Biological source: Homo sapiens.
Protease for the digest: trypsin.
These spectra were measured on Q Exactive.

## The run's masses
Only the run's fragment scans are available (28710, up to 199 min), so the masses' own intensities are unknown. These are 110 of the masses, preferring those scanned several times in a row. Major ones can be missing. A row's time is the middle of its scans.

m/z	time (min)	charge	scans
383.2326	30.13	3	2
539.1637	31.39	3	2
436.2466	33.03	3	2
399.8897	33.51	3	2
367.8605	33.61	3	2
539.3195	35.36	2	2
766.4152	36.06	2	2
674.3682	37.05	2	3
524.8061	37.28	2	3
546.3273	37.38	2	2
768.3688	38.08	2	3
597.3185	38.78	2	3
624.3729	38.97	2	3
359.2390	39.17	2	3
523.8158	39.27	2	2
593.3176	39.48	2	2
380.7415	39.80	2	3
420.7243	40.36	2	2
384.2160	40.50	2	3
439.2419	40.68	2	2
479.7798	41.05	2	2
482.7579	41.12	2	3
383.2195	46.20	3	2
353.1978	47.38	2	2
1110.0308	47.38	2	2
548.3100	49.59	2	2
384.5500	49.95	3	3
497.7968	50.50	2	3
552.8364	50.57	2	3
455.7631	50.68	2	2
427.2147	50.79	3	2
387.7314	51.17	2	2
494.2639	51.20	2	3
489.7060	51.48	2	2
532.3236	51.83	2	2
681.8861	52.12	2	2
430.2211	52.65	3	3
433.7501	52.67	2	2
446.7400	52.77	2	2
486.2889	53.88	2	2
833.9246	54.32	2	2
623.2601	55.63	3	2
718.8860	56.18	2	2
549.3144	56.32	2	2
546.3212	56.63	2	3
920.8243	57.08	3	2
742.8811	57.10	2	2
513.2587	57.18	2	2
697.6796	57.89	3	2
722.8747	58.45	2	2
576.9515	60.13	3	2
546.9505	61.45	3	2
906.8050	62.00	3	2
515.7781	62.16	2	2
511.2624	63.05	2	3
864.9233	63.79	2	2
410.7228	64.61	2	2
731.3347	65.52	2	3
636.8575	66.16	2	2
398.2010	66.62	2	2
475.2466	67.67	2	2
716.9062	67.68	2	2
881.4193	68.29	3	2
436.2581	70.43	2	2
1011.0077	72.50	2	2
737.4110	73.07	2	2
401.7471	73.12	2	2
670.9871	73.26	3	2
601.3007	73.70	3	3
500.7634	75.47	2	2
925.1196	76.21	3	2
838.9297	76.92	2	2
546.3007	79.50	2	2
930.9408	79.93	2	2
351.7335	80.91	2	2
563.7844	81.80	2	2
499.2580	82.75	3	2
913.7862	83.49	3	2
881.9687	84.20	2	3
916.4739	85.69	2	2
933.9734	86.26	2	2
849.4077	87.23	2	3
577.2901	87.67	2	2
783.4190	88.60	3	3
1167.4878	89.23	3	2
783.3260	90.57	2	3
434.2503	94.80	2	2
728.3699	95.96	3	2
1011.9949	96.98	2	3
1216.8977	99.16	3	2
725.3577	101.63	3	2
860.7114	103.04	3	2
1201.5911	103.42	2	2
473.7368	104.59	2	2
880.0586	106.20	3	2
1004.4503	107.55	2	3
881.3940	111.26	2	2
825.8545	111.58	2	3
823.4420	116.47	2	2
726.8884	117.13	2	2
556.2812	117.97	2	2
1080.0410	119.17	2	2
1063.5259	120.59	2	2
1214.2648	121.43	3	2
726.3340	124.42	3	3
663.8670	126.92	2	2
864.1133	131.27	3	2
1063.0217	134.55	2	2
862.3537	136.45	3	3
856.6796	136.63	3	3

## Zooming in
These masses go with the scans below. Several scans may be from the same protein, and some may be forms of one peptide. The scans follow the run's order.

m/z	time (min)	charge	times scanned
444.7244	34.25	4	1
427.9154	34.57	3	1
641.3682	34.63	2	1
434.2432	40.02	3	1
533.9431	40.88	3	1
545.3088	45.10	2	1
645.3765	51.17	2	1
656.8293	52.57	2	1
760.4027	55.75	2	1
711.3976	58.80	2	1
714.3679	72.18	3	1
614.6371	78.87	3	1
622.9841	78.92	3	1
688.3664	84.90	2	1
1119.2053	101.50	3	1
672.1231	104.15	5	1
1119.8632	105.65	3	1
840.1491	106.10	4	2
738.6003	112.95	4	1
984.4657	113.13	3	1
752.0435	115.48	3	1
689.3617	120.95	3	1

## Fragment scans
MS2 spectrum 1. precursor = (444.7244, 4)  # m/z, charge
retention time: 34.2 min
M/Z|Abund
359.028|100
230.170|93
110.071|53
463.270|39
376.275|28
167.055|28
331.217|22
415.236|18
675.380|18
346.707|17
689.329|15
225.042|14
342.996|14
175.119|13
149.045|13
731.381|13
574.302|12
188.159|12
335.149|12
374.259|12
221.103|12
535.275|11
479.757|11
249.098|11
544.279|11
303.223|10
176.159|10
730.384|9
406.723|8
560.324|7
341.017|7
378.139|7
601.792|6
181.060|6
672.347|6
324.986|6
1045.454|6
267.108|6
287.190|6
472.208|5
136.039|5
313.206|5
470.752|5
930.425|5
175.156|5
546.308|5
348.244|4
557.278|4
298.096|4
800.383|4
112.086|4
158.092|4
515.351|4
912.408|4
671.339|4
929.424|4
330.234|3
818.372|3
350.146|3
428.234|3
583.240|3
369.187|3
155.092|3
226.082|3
Assigned peaks: 110.07 Imm-H | 112.09 Imm-R-NH3 | 230.17 intact tag | 303.22 a1 | 331.22 b1 | 346.71 y3²⁺ | 376.28 y1 | 406.72 y4-NH3²⁺ | 415.24 y4²⁺ | 428.23 b2-H2O | 470.75 y5-H2O²⁺ | 479.76 y5²⁺ | 515.35 y2-NH3 | 535.28 y6-H2O²⁺ | 544.28 y6²⁺ | 546.31 a3 | 557.28 b3-NH3 | 574.30 b3 | 583.24 internal-EHC(+57.02)R | 601.79 y7²⁺ | 675.38 y3-NH3 | 689.33 b4 | 818.37 b5
Best hit: (+229.16)-TDQDEEHC(+57.02)RK(+229.16) (confident)
From: Proteasomal ubiquitin receptor ADRM1 (ADRM1, Q16186)

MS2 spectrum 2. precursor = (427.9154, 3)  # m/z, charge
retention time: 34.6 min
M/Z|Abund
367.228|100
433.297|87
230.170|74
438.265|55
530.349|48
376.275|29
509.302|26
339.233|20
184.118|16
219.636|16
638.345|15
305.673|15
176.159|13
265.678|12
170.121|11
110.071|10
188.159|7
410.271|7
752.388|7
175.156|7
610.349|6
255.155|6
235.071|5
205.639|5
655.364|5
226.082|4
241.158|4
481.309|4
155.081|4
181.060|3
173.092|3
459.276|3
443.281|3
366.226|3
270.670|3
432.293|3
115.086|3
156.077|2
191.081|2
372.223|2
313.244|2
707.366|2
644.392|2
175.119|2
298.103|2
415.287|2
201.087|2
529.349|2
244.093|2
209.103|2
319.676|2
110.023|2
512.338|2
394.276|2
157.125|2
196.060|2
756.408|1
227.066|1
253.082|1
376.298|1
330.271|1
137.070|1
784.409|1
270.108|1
Assigned peaks: 110.07 Imm-H | 155.08 internal-PG | 173.09 internal-AE-CO | 184.12 b1²⁺ | 201.09 internal-AE | 219.64 b2²⁺ | 226.08 internal-EN-H2O | 230.17 intact tag | 244.09 internal-EN | 255.16 b3²⁺ | 265.68 y3²⁺ | 319.68 b4²⁺ | 339.23 a1 | 367.23 b1 | 376.28 y1 | 410.27 a2 | 415.29 y2-H2O | 433.30 y2 | 438.27 b2 | 481.31 a3 | 509.30 b3 | 512.34 y3-H2O | 530.35 y3 | 610.35 a4 | 638.35 b4 | 644.39 y4 | 752.39 b5 | 756.41 y5-NH3
Best hit: (+229.16)-HAAENPGK(+229.16) (confident)
From: Heterogeneous nuclear ribonucleoprotein U (HNRNPU, Q00839)

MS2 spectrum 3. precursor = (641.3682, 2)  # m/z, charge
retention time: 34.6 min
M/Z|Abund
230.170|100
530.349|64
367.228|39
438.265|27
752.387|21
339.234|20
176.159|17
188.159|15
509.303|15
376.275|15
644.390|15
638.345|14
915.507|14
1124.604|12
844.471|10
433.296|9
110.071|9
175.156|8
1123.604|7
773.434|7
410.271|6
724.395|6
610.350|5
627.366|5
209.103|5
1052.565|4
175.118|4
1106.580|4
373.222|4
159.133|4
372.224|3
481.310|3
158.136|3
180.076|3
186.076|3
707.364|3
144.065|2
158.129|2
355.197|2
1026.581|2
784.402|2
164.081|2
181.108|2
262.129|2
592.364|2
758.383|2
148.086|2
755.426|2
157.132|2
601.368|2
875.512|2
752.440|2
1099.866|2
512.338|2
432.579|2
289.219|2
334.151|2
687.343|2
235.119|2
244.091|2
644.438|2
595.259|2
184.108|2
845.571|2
The same neutral mass as scan 2, at another charge and at about the same time. Shared peaks include that scan's b2, b3, b4, b5, y1, y2, y3 and y4.
Assigned peaks: 110.07 Imm-H | 230.17 intact tag | 244.09 internal-EN | 339.23 a1 | 367.23 b1 | 376.28 y1 | 410.27 a2 | 433.30 y2 | 438.27 b2 | 481.31 a3 | 509.30 b3 | 512.34 y3-H2O | 530.35 y3 | 610.35 a4 | 627.37 y4-NH3 | 638.35 b4 | 644.39 y4 | 724.40 a5 | 752.39 b5 | 755.43 y5-H2O | 773.43 y5 | 844.47 y6 | 915.51 y7
Best hit: (+229.16)-HAAENPGK(+229.16) (confident)
From: Heterogeneous nuclear ribonucleoprotein U (HNRNPU, Q00839)

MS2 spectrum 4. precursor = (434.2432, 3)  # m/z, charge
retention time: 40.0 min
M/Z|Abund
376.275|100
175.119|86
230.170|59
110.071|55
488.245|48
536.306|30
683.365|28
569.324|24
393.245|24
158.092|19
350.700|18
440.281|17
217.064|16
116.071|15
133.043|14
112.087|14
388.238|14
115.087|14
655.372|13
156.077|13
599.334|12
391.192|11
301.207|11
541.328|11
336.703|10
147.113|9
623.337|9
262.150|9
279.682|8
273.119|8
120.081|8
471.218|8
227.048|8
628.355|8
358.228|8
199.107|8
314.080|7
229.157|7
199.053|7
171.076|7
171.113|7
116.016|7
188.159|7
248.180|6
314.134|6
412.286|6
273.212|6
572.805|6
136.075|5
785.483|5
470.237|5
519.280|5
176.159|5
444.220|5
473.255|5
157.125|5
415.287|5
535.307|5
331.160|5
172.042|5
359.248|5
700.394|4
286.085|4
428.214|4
Assigned peaks: 112.09 Imm-R-NH3 | 158.09 y1-NH3 | 175.12 y1 | 229.16 b2²⁺ | 230.17 intact tag | 273.12 y2-NH3 | 273.21 a1 | 301.21 b1 | 314.13 internal-PTD | 350.70 b4²⁺ | 391.19 y3 | 440.28 b2-NH3 | 470.24 y4-H2O | 471.22 y4-NH3 | 488.25 y4 | 569.32 b3-NH3 | 683.37 b4-NH3 | 700.39 b4
Best hit: (+229.16)-ARENIPTDR (confident)
From: Pre-mRNA-processing factor 6 (PRPF6, O94906)

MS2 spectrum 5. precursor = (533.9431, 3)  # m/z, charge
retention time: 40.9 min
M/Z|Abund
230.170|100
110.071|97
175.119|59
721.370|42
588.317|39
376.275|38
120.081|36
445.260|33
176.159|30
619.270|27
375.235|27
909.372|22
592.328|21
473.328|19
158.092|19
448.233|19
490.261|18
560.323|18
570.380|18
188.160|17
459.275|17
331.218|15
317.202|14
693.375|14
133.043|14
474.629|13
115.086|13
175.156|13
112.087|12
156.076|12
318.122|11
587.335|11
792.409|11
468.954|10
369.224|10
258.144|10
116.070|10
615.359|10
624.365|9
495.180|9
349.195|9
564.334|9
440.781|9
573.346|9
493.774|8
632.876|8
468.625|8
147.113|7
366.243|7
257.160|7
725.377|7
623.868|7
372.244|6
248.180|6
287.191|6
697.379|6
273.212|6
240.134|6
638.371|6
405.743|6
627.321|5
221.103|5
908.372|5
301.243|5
Assigned peaks: 110.07 Imm-H | 112.09 Imm-R-NH3 | 120.08 Imm-F | 158.09 y1-NH3 | 175.12 y1 | 230.17 intact tag | 257.16 y2-NH3 | 331.22 b1 | 375.24 y3 | 459.28 b2 | 490.26 y4 | 560.32 a3 | 588.32 b3 | 627.32 y5 | 697.38 a4 | 725.38 b4
Best hit: (+229.16)-TQEHFTHN(+0.98)TVR (confident)
From: Protein phosphatase 3 catalytic subunit alpha (PPP3CA, Q08209)

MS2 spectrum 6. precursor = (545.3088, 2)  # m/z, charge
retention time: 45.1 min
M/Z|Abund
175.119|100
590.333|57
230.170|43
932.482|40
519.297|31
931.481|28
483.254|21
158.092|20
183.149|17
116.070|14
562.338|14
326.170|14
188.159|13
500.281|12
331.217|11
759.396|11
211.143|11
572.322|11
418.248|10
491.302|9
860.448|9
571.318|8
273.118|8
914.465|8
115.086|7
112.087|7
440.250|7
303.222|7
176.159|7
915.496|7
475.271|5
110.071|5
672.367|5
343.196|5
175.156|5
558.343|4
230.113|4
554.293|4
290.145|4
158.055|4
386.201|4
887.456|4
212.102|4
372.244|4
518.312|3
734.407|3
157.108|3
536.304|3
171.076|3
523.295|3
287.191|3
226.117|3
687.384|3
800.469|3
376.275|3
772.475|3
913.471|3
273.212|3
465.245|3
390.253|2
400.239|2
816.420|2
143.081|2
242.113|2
Assigned peaks: 112.09 Imm-R-NH3 | 157.11 y1-H2O | 158.09 y1-NH3 | 175.12 y1 | 183.15 internal-PL-CO | 211.14 internal-PL | 230.17 intact tag | 273.12 y2-NH3 | 290.15 y2 | 303.22 a1 | 326.17 internal-PLD | 331.22 b1 | 386.20 y3-NH3 | 390.25 a2 | 400.24 b2-H2O | 418.25 b2 | 483.25 y4-NH3 | 491.30 a3 | 500.28 y4 | 519.30 b3 | 536.30 p-H2O²⁺ | 554.29 y5-NH3 | 562.34 a4 | 571.32 y5 | 572.32 b4-H2O | 590.33 b4 | 672.37 y6 | 687.38 b5 | 759.40 y7 | 772.48 a6 | 800.47 b6 | 915.50 b7
Best hit: (+229.16)-TSTAPLDR (confident)
From: Mitochondrial adenyl nucleotide antiporter SLC25A24 (SLC25A24, Q6NUK1)

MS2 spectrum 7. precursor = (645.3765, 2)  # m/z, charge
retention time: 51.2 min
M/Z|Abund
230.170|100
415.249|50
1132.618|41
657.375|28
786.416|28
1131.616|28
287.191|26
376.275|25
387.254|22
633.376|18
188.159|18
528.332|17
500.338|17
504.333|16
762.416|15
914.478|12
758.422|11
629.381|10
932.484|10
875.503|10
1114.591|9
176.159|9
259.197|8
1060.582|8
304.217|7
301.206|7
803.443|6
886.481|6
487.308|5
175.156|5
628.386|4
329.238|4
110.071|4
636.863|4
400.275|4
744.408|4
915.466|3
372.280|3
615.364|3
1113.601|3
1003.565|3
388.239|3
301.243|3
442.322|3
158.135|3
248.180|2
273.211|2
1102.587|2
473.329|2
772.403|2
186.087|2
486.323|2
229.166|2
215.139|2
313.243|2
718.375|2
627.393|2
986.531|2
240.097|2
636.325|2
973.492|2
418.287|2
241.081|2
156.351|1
Assigned peaks: 230.17 intact tag | 259.20 a1 | 287.19 b1 | 376.28 y1 | 387.25 a2 | 415.25 b2 | 486.32 y2-H2O | 487.31 y2-NH3 | 500.34 a3 | 504.33 y2 | 528.33 b3 | 615.36 y3-H2O | 629.38 a4 | 633.38 y3 | 636.86 p-NH3²⁺ | 657.38 b4 | 744.41 y4-H2O | 758.42 a5 | 762.42 y4 | 786.42 b5 | 875.50 y5 | 886.48 a6 | 914.48 b6 | 986.53 y6-NH3 | 1003.57 y6
Best hit: (+229.16)-GQIEEQK(+229.16) (confident)
From: Pre-mRNA-processing factor 6 (PRPF6, O94906)

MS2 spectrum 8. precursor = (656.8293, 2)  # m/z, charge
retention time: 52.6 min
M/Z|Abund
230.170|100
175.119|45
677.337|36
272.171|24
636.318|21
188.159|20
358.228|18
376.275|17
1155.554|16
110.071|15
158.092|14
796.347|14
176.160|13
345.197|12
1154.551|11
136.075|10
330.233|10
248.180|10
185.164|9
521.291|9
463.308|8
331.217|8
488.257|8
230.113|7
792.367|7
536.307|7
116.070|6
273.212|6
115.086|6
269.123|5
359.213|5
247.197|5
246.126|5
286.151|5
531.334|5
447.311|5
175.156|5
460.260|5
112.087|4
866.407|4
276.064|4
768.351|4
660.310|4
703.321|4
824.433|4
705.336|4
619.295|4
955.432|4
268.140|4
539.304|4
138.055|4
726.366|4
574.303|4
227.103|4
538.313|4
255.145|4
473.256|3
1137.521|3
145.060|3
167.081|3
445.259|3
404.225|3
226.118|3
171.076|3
Assigned peaks: 112.09 Imm-R-NH3 | 136.08 Imm-Y | 158.09 y1-NH3 | 175.12 y1 | 230.17 intact tag | 286.15 y2-NH3 | 330.23 a1 | 358.23 b1 | 404.23 y3 | 521.29 b2 | 619.30 b3-NH3 | 636.32 b3 | 660.31 y5-NH3 | 677.34 y5 | 768.35 a4 | 792.37 y6 | 796.35 b4 | 955.43 y7
Best hit: (+229.16)-QYN(+0.98)C(+57.02)LTQR (confident)
From: Probable U3 small nucleolar RNA-associated protein 11 (UTP11, Q9Y3A2)

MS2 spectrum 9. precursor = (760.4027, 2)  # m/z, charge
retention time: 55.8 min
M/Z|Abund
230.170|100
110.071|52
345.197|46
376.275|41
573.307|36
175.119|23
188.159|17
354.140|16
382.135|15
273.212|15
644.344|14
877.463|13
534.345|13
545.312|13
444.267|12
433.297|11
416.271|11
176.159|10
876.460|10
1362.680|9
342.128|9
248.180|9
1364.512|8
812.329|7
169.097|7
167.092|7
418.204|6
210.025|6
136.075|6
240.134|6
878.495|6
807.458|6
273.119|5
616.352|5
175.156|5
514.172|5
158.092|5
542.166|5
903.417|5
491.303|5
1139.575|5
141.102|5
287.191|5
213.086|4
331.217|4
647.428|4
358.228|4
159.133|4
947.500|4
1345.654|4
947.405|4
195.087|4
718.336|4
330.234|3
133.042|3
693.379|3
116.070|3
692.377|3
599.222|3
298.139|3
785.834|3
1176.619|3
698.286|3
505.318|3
Assigned peaks: 230.17 intact tag | 298.14 internal-EAP | 345.20 b1 | 376.28 y1 | 416.27 a2 | 444.27 b2 | 491.30 y2 | 545.31 a3 | 573.31 b3 | 616.35 a4 | 644.34 b4 | 692.38 y4 | 876.46 y6 | 947.50 y7
Best hit: (+229.16)-DVEAPSSNDK(+229.16) (confident)
From: NPC intracellular cholesterol transporter 1 (NPC1, O15118)

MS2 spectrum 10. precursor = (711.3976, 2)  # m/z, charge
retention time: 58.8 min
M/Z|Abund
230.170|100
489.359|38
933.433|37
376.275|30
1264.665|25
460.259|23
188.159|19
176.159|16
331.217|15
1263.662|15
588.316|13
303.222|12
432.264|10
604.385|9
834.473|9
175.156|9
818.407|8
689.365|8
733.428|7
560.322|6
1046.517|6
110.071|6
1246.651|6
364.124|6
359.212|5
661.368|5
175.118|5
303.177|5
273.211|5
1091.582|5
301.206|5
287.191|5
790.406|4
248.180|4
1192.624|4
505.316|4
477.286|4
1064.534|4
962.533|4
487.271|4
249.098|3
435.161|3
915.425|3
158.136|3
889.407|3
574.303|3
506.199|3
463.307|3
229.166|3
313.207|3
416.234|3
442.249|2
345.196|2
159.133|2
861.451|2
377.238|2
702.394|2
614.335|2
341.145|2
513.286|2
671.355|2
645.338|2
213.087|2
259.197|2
Assigned peaks: 230.17 intact tag | 303.22 a1 | 331.22 b1 | 376.28 y1 | 432.26 a2 | 442.25 b2-H2O | 460.26 b2 | 489.36 y2 | 560.32 a3 | 588.32 b3 | 604.39 y3 | 661.37 a4 | 671.36 b4-H2O | 689.37 b4 | 702.39 p-H2O²⁺ | 733.43 y4 | 790.41 a5 | 818.41 b5 | 834.47 y5 | 915.43 b6-H2O | 933.43 b6 | 962.53 y6 | 1046.52 b7 | 1091.58 y7
Best hit: (+229.16)-TEQTEDLK(+229.16) (confident)
From: Serine/threonine-protein phosphatase CPPED1 (CPPED1, Q9BRF8)

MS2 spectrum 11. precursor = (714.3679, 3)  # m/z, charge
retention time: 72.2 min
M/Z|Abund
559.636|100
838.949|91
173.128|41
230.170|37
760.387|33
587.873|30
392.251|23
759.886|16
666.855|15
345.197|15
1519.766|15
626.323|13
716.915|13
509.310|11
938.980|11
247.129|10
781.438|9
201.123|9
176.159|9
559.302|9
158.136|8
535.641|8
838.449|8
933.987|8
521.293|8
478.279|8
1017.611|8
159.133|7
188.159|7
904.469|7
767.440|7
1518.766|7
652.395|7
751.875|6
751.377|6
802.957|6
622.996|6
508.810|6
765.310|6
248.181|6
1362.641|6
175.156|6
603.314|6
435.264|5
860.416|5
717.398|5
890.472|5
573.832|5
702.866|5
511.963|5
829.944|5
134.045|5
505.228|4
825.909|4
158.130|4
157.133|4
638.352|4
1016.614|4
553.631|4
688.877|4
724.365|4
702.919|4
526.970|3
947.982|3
Assigned peaks: 134.05 y1 | 230.17 intact tag | 247.13 y2 | 345.20 b1 | 587.87 b4²⁺ | 652.40 b5²⁺ | 716.92 b6²⁺ | 781.44 b7²⁺ | 829.94 b8-H2O²⁺ | 838.95 b8²⁺ | 904.47 b9²⁺ | 938.98 b10-H2O²⁺ | 947.98 b10²⁺
Best hit: (+229.16)-DK(+229.16)K(+229.16)DEEEDMSLD (confident)
From: Proteasomal ubiquitin receptor ADRM1 (ADRM1, Q16186)

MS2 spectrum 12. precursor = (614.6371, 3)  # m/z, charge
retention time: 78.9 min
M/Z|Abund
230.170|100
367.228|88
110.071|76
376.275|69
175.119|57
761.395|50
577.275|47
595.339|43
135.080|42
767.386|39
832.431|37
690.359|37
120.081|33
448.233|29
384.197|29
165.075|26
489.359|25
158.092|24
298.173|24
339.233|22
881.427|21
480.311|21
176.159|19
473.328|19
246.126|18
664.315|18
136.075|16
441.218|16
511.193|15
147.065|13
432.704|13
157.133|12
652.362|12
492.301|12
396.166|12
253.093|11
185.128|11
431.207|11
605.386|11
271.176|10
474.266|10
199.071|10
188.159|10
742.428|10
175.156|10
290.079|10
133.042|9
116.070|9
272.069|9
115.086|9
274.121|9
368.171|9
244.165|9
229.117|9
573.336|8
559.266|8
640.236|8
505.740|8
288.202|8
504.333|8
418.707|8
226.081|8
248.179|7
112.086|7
Assigned peaks: 110.07 Imm-H | 112.09 Imm-R-NH3 | 133.04 Imm-C(cam) | 157.13 internal-AL-CO | 158.09 y1-NH3 | 175.12 y1 | 185.13 internal-AL | 229.12 internal-LD | 230.17 intact tag | 246.13 internal-C(+57.02)L-CO | 271.18 y2-NH3 | 272.07 internal-EC(+57.02)-H2O | 274.12 internal-C(+57.02)L | 288.20 y2 | 290.08 internal-EC(+57.02) | 298.17 b3²⁺ | 339.23 a1 | 367.23 b1 | 384.20 b5²⁺ | 431.21 y3-NH3 | 432.70 b6-NH3²⁺ | 441.22 b6²⁺ | 448.23 y3 | 480.31 b2 | 505.74 b7²⁺ | 559.27 y4-H2O | 577.28 y4 | 595.34 b3 | 652.36 b4 | 690.36 y5 | 761.40 y6 | 767.39 b5 | 832.43 y7 | 881.43 b6
Best hit: (+229.16)-HLDGN(+0.98)NEAALEC(+57.02)LR (confident)
From: Interferon-induced protein with tetratricopeptide repeats 3 (IFIT3, O14879)

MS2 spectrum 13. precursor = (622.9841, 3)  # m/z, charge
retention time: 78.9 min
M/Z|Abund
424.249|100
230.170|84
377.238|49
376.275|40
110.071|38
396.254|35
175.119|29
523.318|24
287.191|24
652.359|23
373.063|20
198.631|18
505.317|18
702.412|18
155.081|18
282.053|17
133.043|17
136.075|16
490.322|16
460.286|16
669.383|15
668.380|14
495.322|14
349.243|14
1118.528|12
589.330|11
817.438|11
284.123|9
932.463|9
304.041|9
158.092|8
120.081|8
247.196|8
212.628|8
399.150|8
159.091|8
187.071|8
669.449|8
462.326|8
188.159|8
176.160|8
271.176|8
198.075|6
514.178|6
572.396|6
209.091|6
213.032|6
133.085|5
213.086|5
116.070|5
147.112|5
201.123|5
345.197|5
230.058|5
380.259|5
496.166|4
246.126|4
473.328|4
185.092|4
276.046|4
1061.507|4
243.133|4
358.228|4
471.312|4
Assigned peaks: 110.07 Imm-H | 155.08 internal-PG | 158.09 y1-NH3 | 175.12 y1 | 187.07 internal-GE | 212.63 b2²⁺ | 230.17 intact tag | 243.13 internal-LE | 271.18 y2-NH3 | 284.12 internal-EPG | 287.19 b1 | 396.25 a2 | 399.15 internal-PGED | 424.25 b2 | 460.29 y4 | 495.32 a3 | 514.18 internal-PGEDD | 523.32 b3 | 589.33 y5 | 652.36 b4 | 702.41 y6 | 817.44 y7 | 932.46 y8 | 1061.51 y9 | 1118.53 y10
Best hit: (+229.16)-GHVEPGEDDLETALR (confident)
From: Bis(5'-nucleosyl)-tetraphosphatase [asymmetrical] (NUDT2, P50583)

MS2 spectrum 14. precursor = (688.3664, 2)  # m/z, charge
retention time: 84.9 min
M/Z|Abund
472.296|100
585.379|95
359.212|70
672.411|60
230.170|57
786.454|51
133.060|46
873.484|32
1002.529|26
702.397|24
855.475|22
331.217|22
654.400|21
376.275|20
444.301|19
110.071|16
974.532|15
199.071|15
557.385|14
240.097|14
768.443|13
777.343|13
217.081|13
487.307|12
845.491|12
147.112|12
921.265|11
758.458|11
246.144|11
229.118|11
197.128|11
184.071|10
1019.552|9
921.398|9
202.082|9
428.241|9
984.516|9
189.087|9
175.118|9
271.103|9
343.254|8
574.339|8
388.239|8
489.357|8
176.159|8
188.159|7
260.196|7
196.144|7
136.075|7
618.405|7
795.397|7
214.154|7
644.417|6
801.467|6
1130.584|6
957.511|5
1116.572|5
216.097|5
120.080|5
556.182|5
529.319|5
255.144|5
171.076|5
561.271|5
Assigned peaks: 133.06 y1 | 184.07 internal-SN-H2O | 189.09 internal-SE-CO | 199.07 internal-SE-H2O | 202.08 internal-SN | 217.08 internal-SE | 229.12 y2-NH3 | 230.17 intact tag | 246.14 y2 | 331.22 a1 | 359.21 b1 | 444.30 a2 | 472.30 b2 | 557.39 a3 | 585.38 b3 | 644.42 a4 | 654.40 b4-H2O | 672.41 b4 | 758.46 a5 | 768.44 b5-H2O | 786.45 b5 | 845.49 a6 | 855.48 b6-H2O | 873.48 b6 | 974.53 a7 | 984.52 b7-H2O | 1002.53 b7 | 1130.58 b8
Best hit: (+229.16)-ELLSNSEQLN (confident)
From: Interferon-induced protein with tetratricopeptide repeats 3 (IFIT3, O14879)

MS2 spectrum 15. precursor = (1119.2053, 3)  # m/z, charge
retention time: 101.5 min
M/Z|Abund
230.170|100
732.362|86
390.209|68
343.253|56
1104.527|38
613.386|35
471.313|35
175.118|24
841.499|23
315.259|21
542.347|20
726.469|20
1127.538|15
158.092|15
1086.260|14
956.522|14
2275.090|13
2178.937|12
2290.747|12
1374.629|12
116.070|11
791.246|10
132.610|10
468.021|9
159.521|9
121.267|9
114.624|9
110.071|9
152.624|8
Assigned peaks: 158.09 y1-NH3 | 175.12 y1 | 230.17 intact tag | 315.26 a1 | 343.25 b1 | 390.21 y4 | 471.31 b2 | 542.35 b3 | 613.39 b4 | 726.47 b5 | 732.36 y8 | 841.50 b6 | 956.52 b7 | 1104.53 y12
Best hit: (+229.16)-LQAALDDEEAGGRPAMEPGNGSLDLGGDSAGR (fairly confident)
From: Heterogeneous nuclear ribonucleoprotein U (HNRNPU, Q00839)

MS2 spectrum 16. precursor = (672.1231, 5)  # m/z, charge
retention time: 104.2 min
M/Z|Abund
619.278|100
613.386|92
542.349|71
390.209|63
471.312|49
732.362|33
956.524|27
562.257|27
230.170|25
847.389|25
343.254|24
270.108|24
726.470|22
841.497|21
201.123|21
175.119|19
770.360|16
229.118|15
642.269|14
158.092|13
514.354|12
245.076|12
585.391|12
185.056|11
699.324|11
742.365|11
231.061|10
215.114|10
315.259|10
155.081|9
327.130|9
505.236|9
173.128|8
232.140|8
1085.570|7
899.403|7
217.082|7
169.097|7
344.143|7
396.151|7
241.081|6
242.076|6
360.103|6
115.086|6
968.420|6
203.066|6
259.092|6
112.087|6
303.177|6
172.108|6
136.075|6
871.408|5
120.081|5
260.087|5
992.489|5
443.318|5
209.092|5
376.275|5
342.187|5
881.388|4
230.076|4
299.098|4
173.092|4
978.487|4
Relative to scan 15, the neutral mass is about 0.99 Da heavier. Shared peaks include scan 15's b3, b4, b5, b6, b7, y1, y4 and y8.
Assigned peaks: 112.09 Imm-R-NH3 | 155.08 internal-PG | 158.09 y1-NH3 | 169.10 internal-PA | 173.13 internal-SL-CO | 175.12 y1 | 185.06 internal-DS-H2O | 201.12 internal-SL | 203.07 internal-DS | 215.11 y2-NH3 | 217.08 internal-DE-CO | 229.12 internal-LD | 230.08 internal-GN(+0.98)G | 230.17 intact tag | 231.06 internal-DD | 232.14 y2 | 241.08 internal-EE-H2O | 242.08 internal-N(+0.98)GS-H2O | 245.08 internal-DE | 259.09 internal-EE | 260.09 internal-N(+0.98)GS | 270.11 internal-PGN(+0.98) | 303.18 y3 | 315.26 a1 | 327.13 internal-PGN(+0.98)G | 342.19 internal-AGGR | 343.25 b1 | 344.14 internal-LDD | 360.10 internal-DDE | 390.21 y4 | 443.32 a2 | 471.31 b2 | 505.24 y5 | 514.35 a3 | 542.35 b3 | 562.26 y6 | 585.39 a4 | 613.39 b4 | 619.28 y7 | 726.47 b5 | 732.36 y8 | 841.50 b6 | 847.39 y9 | 956.52 b7 | 992.49 b17²⁺ | 1085.57 b8
Best hit: (+229.16)-LQAALDDEEAGGRPAMEPGN(+0.98)GSLDLGGDSAGR (fairly confident)
From: Heterogeneous nuclear ribonucleoprotein U (HNRNPU, Q00839)

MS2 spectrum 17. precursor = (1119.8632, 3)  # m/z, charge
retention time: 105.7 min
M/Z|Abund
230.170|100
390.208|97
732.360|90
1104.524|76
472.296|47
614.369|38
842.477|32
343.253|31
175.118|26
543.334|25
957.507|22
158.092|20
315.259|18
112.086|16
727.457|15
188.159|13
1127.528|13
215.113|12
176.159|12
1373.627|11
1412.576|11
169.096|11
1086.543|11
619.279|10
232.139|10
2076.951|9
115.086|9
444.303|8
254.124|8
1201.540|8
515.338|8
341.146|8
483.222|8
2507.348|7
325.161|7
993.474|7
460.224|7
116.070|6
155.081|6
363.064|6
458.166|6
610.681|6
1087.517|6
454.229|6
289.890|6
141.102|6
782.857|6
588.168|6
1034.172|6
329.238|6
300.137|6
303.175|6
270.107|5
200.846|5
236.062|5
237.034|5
Relative to scan 16, this peptide measures about 0.99 Da heavier. The peaks in common include that scan's b1, y1, y2, y3, y4, y7 and y8. Moved by the same mass: scan 16's b2 to 472.30, b3 to 543.33, b4 to 614.37, b5 to 727.46, b6 to 842.48.
Assigned peaks: 112.09 Imm-R-NH3 | 141.10 internal-PA-CO | 155.08 internal-PG | 158.09 y1-NH3 | 169.10 internal-PA | 175.12 y1 | 215.11 y2-NH3 | 230.17 intact tag | 232.14 y2 | 270.11 internal-PGN(+0.98) | 300.14 internal-PAM | 303.18 y3 | 315.26 a1 | 343.25 b1 | 390.21 y4 | 444.30 a2 | 472.30 b2 | 515.34 a3 | 543.33 b3 | 614.37 b4 | 619.28 y7 | 727.46 b5 | 732.36 y8 | 842.48 b6 | 957.51 b7 | 1086.54 b8 | 1104.52 y12 | 1127.53 b20²⁺ | 1201.54 y13-H2O | 1373.63 y15
Best hit: (+229.16)-LQ(+0.98)AALDDEEAGGRPAMEPGN(+0.98)GSLDLGGDSAGR (confident)
From: Heterogeneous nuclear ribonucleoprotein U (HNRNPU, Q00839)

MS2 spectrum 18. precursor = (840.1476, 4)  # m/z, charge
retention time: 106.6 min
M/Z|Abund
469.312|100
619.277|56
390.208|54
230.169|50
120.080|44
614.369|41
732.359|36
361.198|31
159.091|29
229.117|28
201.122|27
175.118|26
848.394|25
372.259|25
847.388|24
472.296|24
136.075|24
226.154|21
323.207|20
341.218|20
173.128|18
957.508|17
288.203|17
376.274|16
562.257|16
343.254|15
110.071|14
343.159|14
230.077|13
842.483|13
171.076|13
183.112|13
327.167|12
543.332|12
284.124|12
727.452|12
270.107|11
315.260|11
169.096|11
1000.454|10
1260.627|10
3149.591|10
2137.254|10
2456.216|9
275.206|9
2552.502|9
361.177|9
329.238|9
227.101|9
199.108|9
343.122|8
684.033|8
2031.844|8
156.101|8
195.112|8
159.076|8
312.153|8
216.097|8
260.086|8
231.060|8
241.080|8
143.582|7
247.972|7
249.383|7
The same neutral mass as scan 17, in a different charge state. Shared peaks include scan 17's b4, b5, b6, b7, y1, y4, y7 and y8.
Assigned peaks: 175.12 y1 | 216.10 internal-SAG | 230.08 internal-GN(+0.98)G | 230.17 intact tag | 260.09 internal-N(+0.98)GS | 270.11 internal-PGN(+0.98) | 284.12 internal-EPG | 315.26 a1 | 343.16 internal-DLGG | 343.25 b1 | 390.21 y4 | 472.30 b2 | 543.33 b3 | 562.26 y6 | 614.37 b4 | 619.28 y7 | 727.45 b5 | 732.36 y8 | 842.48 b6 | 847.39 y9 | 848.39 y9 isotope | 957.51 b7
Best hit: (+229.16)-LQ(+0.98)AALDDEEAGGRPAMEPGN(+0.98)GSLDLGGDSAGR (fairly confident)
From: Heterogeneous nuclear ribonucleoprotein U (HNRNPU, Q00839)

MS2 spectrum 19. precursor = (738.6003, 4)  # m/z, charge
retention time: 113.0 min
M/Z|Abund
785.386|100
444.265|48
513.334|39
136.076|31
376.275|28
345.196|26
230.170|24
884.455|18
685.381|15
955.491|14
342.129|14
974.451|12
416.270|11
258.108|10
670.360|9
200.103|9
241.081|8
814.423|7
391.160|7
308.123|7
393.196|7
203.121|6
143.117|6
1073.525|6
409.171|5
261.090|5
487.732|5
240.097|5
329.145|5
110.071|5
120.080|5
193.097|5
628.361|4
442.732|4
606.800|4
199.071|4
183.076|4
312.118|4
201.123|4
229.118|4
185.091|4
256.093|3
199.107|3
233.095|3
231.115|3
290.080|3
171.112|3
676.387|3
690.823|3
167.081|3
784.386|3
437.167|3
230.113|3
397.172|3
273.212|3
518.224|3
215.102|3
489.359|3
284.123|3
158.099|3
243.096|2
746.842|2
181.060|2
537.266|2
Assigned peaks: 110.07 Imm-H | 136.08 Imm-Y | 143.12 internal-VA-CO | 171.11 internal-VA | 200.10 internal-AQ | 201.12 internal-VE-CO | 203.12 internal-MV-CO | 215.10 internal-DV | 229.12 internal-VE | 230.11 internal-QE-CO | 230.17 intact tag | 231.12 internal-MV | 233.10 internal-EM-CO | 240.10 internal-QE-H2O | 258.11 internal-QE | 261.09 internal-EM | 290.08 internal-C(+57.02)E | 308.12 internal-SGY | 329.15 internal-AQE | 342.13 internal-PED | 345.20 b1 | 376.28 y1 | 416.27 a2 | 437.17 internal-ESGY | 444.27 b2 | 487.73 y6²⁺ | 513.33 y2 | 537.27 y7²⁺ | 628.36 y3 | 670.36 b4 | 685.38 y4 | 690.82 y10²⁺ | 785.39 b5 | 814.42 y5 | 884.46 b6 | 955.49 b7 | 974.45 y6 | 1073.53 y7
Best hit: (+229.16)-DVPEDVAQEMVESGYVC(+57.02)EGDHK(+229.16) (confident)
From: Serine/threonine-protein kinase WNK1 (WNK1, Q9H4A3)

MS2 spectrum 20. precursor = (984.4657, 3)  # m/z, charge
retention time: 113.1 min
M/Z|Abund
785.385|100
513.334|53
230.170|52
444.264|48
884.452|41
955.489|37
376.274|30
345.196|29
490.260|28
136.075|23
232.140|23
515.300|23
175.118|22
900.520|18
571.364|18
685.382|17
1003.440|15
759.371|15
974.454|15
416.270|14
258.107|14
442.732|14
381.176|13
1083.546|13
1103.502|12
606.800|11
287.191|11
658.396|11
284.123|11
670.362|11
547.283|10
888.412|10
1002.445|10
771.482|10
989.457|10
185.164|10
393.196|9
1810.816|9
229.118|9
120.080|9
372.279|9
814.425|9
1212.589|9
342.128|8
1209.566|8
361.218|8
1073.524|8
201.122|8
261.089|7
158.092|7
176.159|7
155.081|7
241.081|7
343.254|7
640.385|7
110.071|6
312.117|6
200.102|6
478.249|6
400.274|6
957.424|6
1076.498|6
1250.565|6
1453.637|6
The same neutral mass as scan 19, in a different charge state and at about the same time. The peaks in common include scan 19's b6, b7, y1, y2, y4, y5, y6 and y7.
Assigned peaks: 110.07 Imm-H | 136.08 Imm-Y | 200.10 internal-AQ | 201.12 internal-VE-CO | 229.12 internal-VE | 230.17 intact tag | 258.11 internal-QE | 261.09 internal-EM | 342.13 internal-PED | 345.20 b1 | 376.27 y1 | 416.27 a2 | 444.26 b2 | 513.33 y2 | 670.36 b4 | 685.38 y4 | 785.39 b5 | 814.43 y5 | 884.45 b6 | 955.49 b7 | 957.42 y6-NH3 | 974.45 y6 | 1073.52 y7 | 1083.55 b8 | 1212.59 b9
Best hit: (+229.16)-DVPEDVAQEMVESGYVC(+57.02)EGDHK(+229.16) (confident)
From: Serine/threonine-protein kinase WNK1 (WNK1, Q9H4A3)
Probable co-eluting peptide: (+229.16)-GLDEDETNFLDEVSR/2 at m/z 984.47, with 175.12 y1 | 361.22 y3 | 400.27 b2 | 490.26 y4 | 515.30 b3 | 759.37 b5 | 888.41 b6 | 989.46 b7 | 1103.50 b8 | 1209.57 y10 | 1250.57 b9 | 1453.64 y12

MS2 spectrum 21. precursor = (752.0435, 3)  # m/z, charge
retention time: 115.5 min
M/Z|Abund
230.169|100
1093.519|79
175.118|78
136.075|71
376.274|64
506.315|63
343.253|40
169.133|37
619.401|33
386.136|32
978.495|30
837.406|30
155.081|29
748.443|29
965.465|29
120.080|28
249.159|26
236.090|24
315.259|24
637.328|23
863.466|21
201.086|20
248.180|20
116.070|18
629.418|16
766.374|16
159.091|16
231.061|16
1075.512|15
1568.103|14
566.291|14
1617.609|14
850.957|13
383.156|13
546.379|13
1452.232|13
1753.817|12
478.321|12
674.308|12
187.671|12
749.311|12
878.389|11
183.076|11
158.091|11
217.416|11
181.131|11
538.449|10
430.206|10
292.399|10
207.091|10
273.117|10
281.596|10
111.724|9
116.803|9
Assigned peaks: 136.08 Imm-Y | 158.09 y1-NH3 | 175.12 y1 | 183.08 internal-AE-H2O | 201.09 internal-AE | 230.17 intact tag | 231.06 internal-DD | 273.12 y2-NH3 | 315.26 a1 | 343.25 b1 | 478.32 a2 | 506.32 b2 | 566.29 y4 | 619.40 b3 | 637.33 y5 | 748.44 b4 | 766.37 y6 | 837.41 y7 | 863.47 b5 | 965.47 y8 | 978.50 b6 | 1075.51 b7-H2O | 1093.52 b7
Best hit: (+229.16)-LYLEDDDPVQAEAYIN(+0.98)R (confident)
From: COP9 signalosome complex subunit 4 (COPS4, Q9BT78)

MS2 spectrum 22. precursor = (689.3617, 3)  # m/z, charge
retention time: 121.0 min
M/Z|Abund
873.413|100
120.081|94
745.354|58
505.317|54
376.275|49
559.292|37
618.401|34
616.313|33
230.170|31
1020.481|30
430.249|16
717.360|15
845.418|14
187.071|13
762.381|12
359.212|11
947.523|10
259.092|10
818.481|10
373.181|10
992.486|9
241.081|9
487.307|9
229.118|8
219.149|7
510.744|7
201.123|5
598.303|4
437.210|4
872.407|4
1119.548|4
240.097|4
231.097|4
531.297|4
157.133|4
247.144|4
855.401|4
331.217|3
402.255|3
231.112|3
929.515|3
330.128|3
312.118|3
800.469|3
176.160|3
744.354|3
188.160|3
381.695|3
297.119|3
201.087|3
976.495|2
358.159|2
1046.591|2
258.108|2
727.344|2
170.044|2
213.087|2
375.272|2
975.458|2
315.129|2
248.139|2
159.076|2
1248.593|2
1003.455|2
Assigned peaks: 120.08 Imm-F | 159.08 internal-EG-CO | 187.07 internal-EG | 201.09 internal-AE | 201.12 internal-VE-CO | 219.15 internal-FV-CO | 229.12 internal-VE | 230.17 intact tag | 231.10 internal-EE-CO | 240.10 internal-EQ-H2O | 241.08 internal-EE-H2O | 247.14 internal-FV | 258.11 internal-EQ | 259.09 internal-EE | 297.12 internal-GEQ-H2O | 312.12 internal-EEA-H2O | 315.13 internal-GEQ | 330.13 internal-EEA | 331.22 a1 | 358.16 internal-VEE | 359.21 b1 | 376.28 y1 | 402.26 a2 | 430.25 b2 | 487.31 y2-H2O | 505.32 y2 | 531.30 a3 | 559.29 b3 | 598.30 b4-H2O | 616.31 b4 | 618.40 y3 | 717.36 a5 | 727.34 b5-H2O | 745.35 b5 | 800.47 y5-H2O | 818.48 y5 | 845.42 a6 | 855.40 b6-H2O | 873.41 b6 | 929.52 y6-H2O | 947.52 y6 | 992.49 a7 | 1003.46 b7-NH3 | 1020.48 b7 | 1046.59 y7 | 1119.55 b8 | 1248.59 b9
Best hit: (+229.16)-EAEGEQFVEEALEK(+229.16) (confident)
From: Interferon-induced protein with tetratricopeptide repeats 3 (IFIT3, O14879)

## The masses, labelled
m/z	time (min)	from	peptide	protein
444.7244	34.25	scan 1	(+229.16)-TDQDEEHC(+57.02)RK(+229.16)	ADRM1
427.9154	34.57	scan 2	(+229.16)-HAAENPGK(+229.16)	HNRNPU
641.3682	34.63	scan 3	(+229.16)-HAAENPGK(+229.16)	HNRNPU
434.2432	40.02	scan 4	(+229.16)-ARENIPTDR	PRPF6
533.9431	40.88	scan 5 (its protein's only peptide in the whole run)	(+229.16)-TQEHFTHN(+0.98)TVR	PPP3CA (rests on one peptide)
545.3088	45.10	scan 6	(+229.16)-TSTAPLDR	SLC25A24
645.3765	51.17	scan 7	(+229.16)-GQIEEQK(+229.16)	PRPF6
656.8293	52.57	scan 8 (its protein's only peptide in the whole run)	(+229.16)-QYN(+0.98)C(+57.02)LTQR	UTP11 (rests on one peptide)
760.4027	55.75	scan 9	(+229.16)-DVEAPSSNDK(+229.16)	NPC1
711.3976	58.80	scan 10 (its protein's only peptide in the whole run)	(+229.16)-TEQTEDLK(+229.16)	CPPED1 (rests on one peptide)
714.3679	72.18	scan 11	(+229.16)-DK(+229.16)K(+229.16)DEEEDMSLD	ADRM1
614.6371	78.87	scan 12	(+229.16)-HLDGN(+0.98)NEAALEC(+57.02)LR	IFIT3
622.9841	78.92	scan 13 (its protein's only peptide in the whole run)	(+229.16)-GHVEPGEDDLETALR	NUDT2 (rests on one peptide)
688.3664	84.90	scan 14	(+229.16)-ELLSNSEQLN	IFIT3
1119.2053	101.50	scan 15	(+229.16)-LQAALDDEEAGGRPAMEPGNGSLDLGGDSAGR	HNRNPU
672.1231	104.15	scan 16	(+229.16)-LQAALDDEEAGGRPAMEPGN(+0.98)GSLDLGGDSAGR	HNRNPU
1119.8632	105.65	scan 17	(+229.16)-LQ(+0.98)AALDDEEAGGRPAMEPGN(+0.98)GSLDLGGDSAGR	HNRNPU
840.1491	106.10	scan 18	(+229.16)-LQ(+0.98)AALDDEEAGGRPAMEPGN(+0.98)GSLDLGGDSAGR	HNRNPU
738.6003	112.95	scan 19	(+229.16)-DVPEDVAQEMVESGYVC(+57.02)EGDHK(+229.16)	WNK1
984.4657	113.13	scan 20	(+229.16)-DVPEDVAQEMVESGYVC(+57.02)EGDHK(+229.16)	WNK1
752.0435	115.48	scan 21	(+229.16)-LYLEDDDPVQAEAYIN(+0.98)R	COPS4
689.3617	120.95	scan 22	(+229.16)-EAEGEQFVEEALEK(+229.16)	IFIT3

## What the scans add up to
- Scans 1 and 11: 2 peptides of Proteasomal ubiquitin receptor ADRM1 (ADRM1, Q16186). These scans cover residues 114-123 and 396-407 of its 407 residues.
- Scans 2, 3, 15, 16, 17 and 18: 2 peptides of Heterogeneous nuclear ribonucleoprotein U (HNRNPU, Q00839). These scans cover residues 38-69 and 517-524 of its 825 residues.
- Scans 4 and 7: 2 peptides of Pre-mRNA-processing factor 6 (PRPF6, O94906). These scans cover residues 456-464 and 716-722 of its 941 residues.
- Scans 12, 14 and 22: 3 peptides of Interferon-induced protein with tetratricopeptide repeats 3 (IFIT3, O14879). These scans cover residues 62-75, 223-236 and 481-490 of its 490 residues.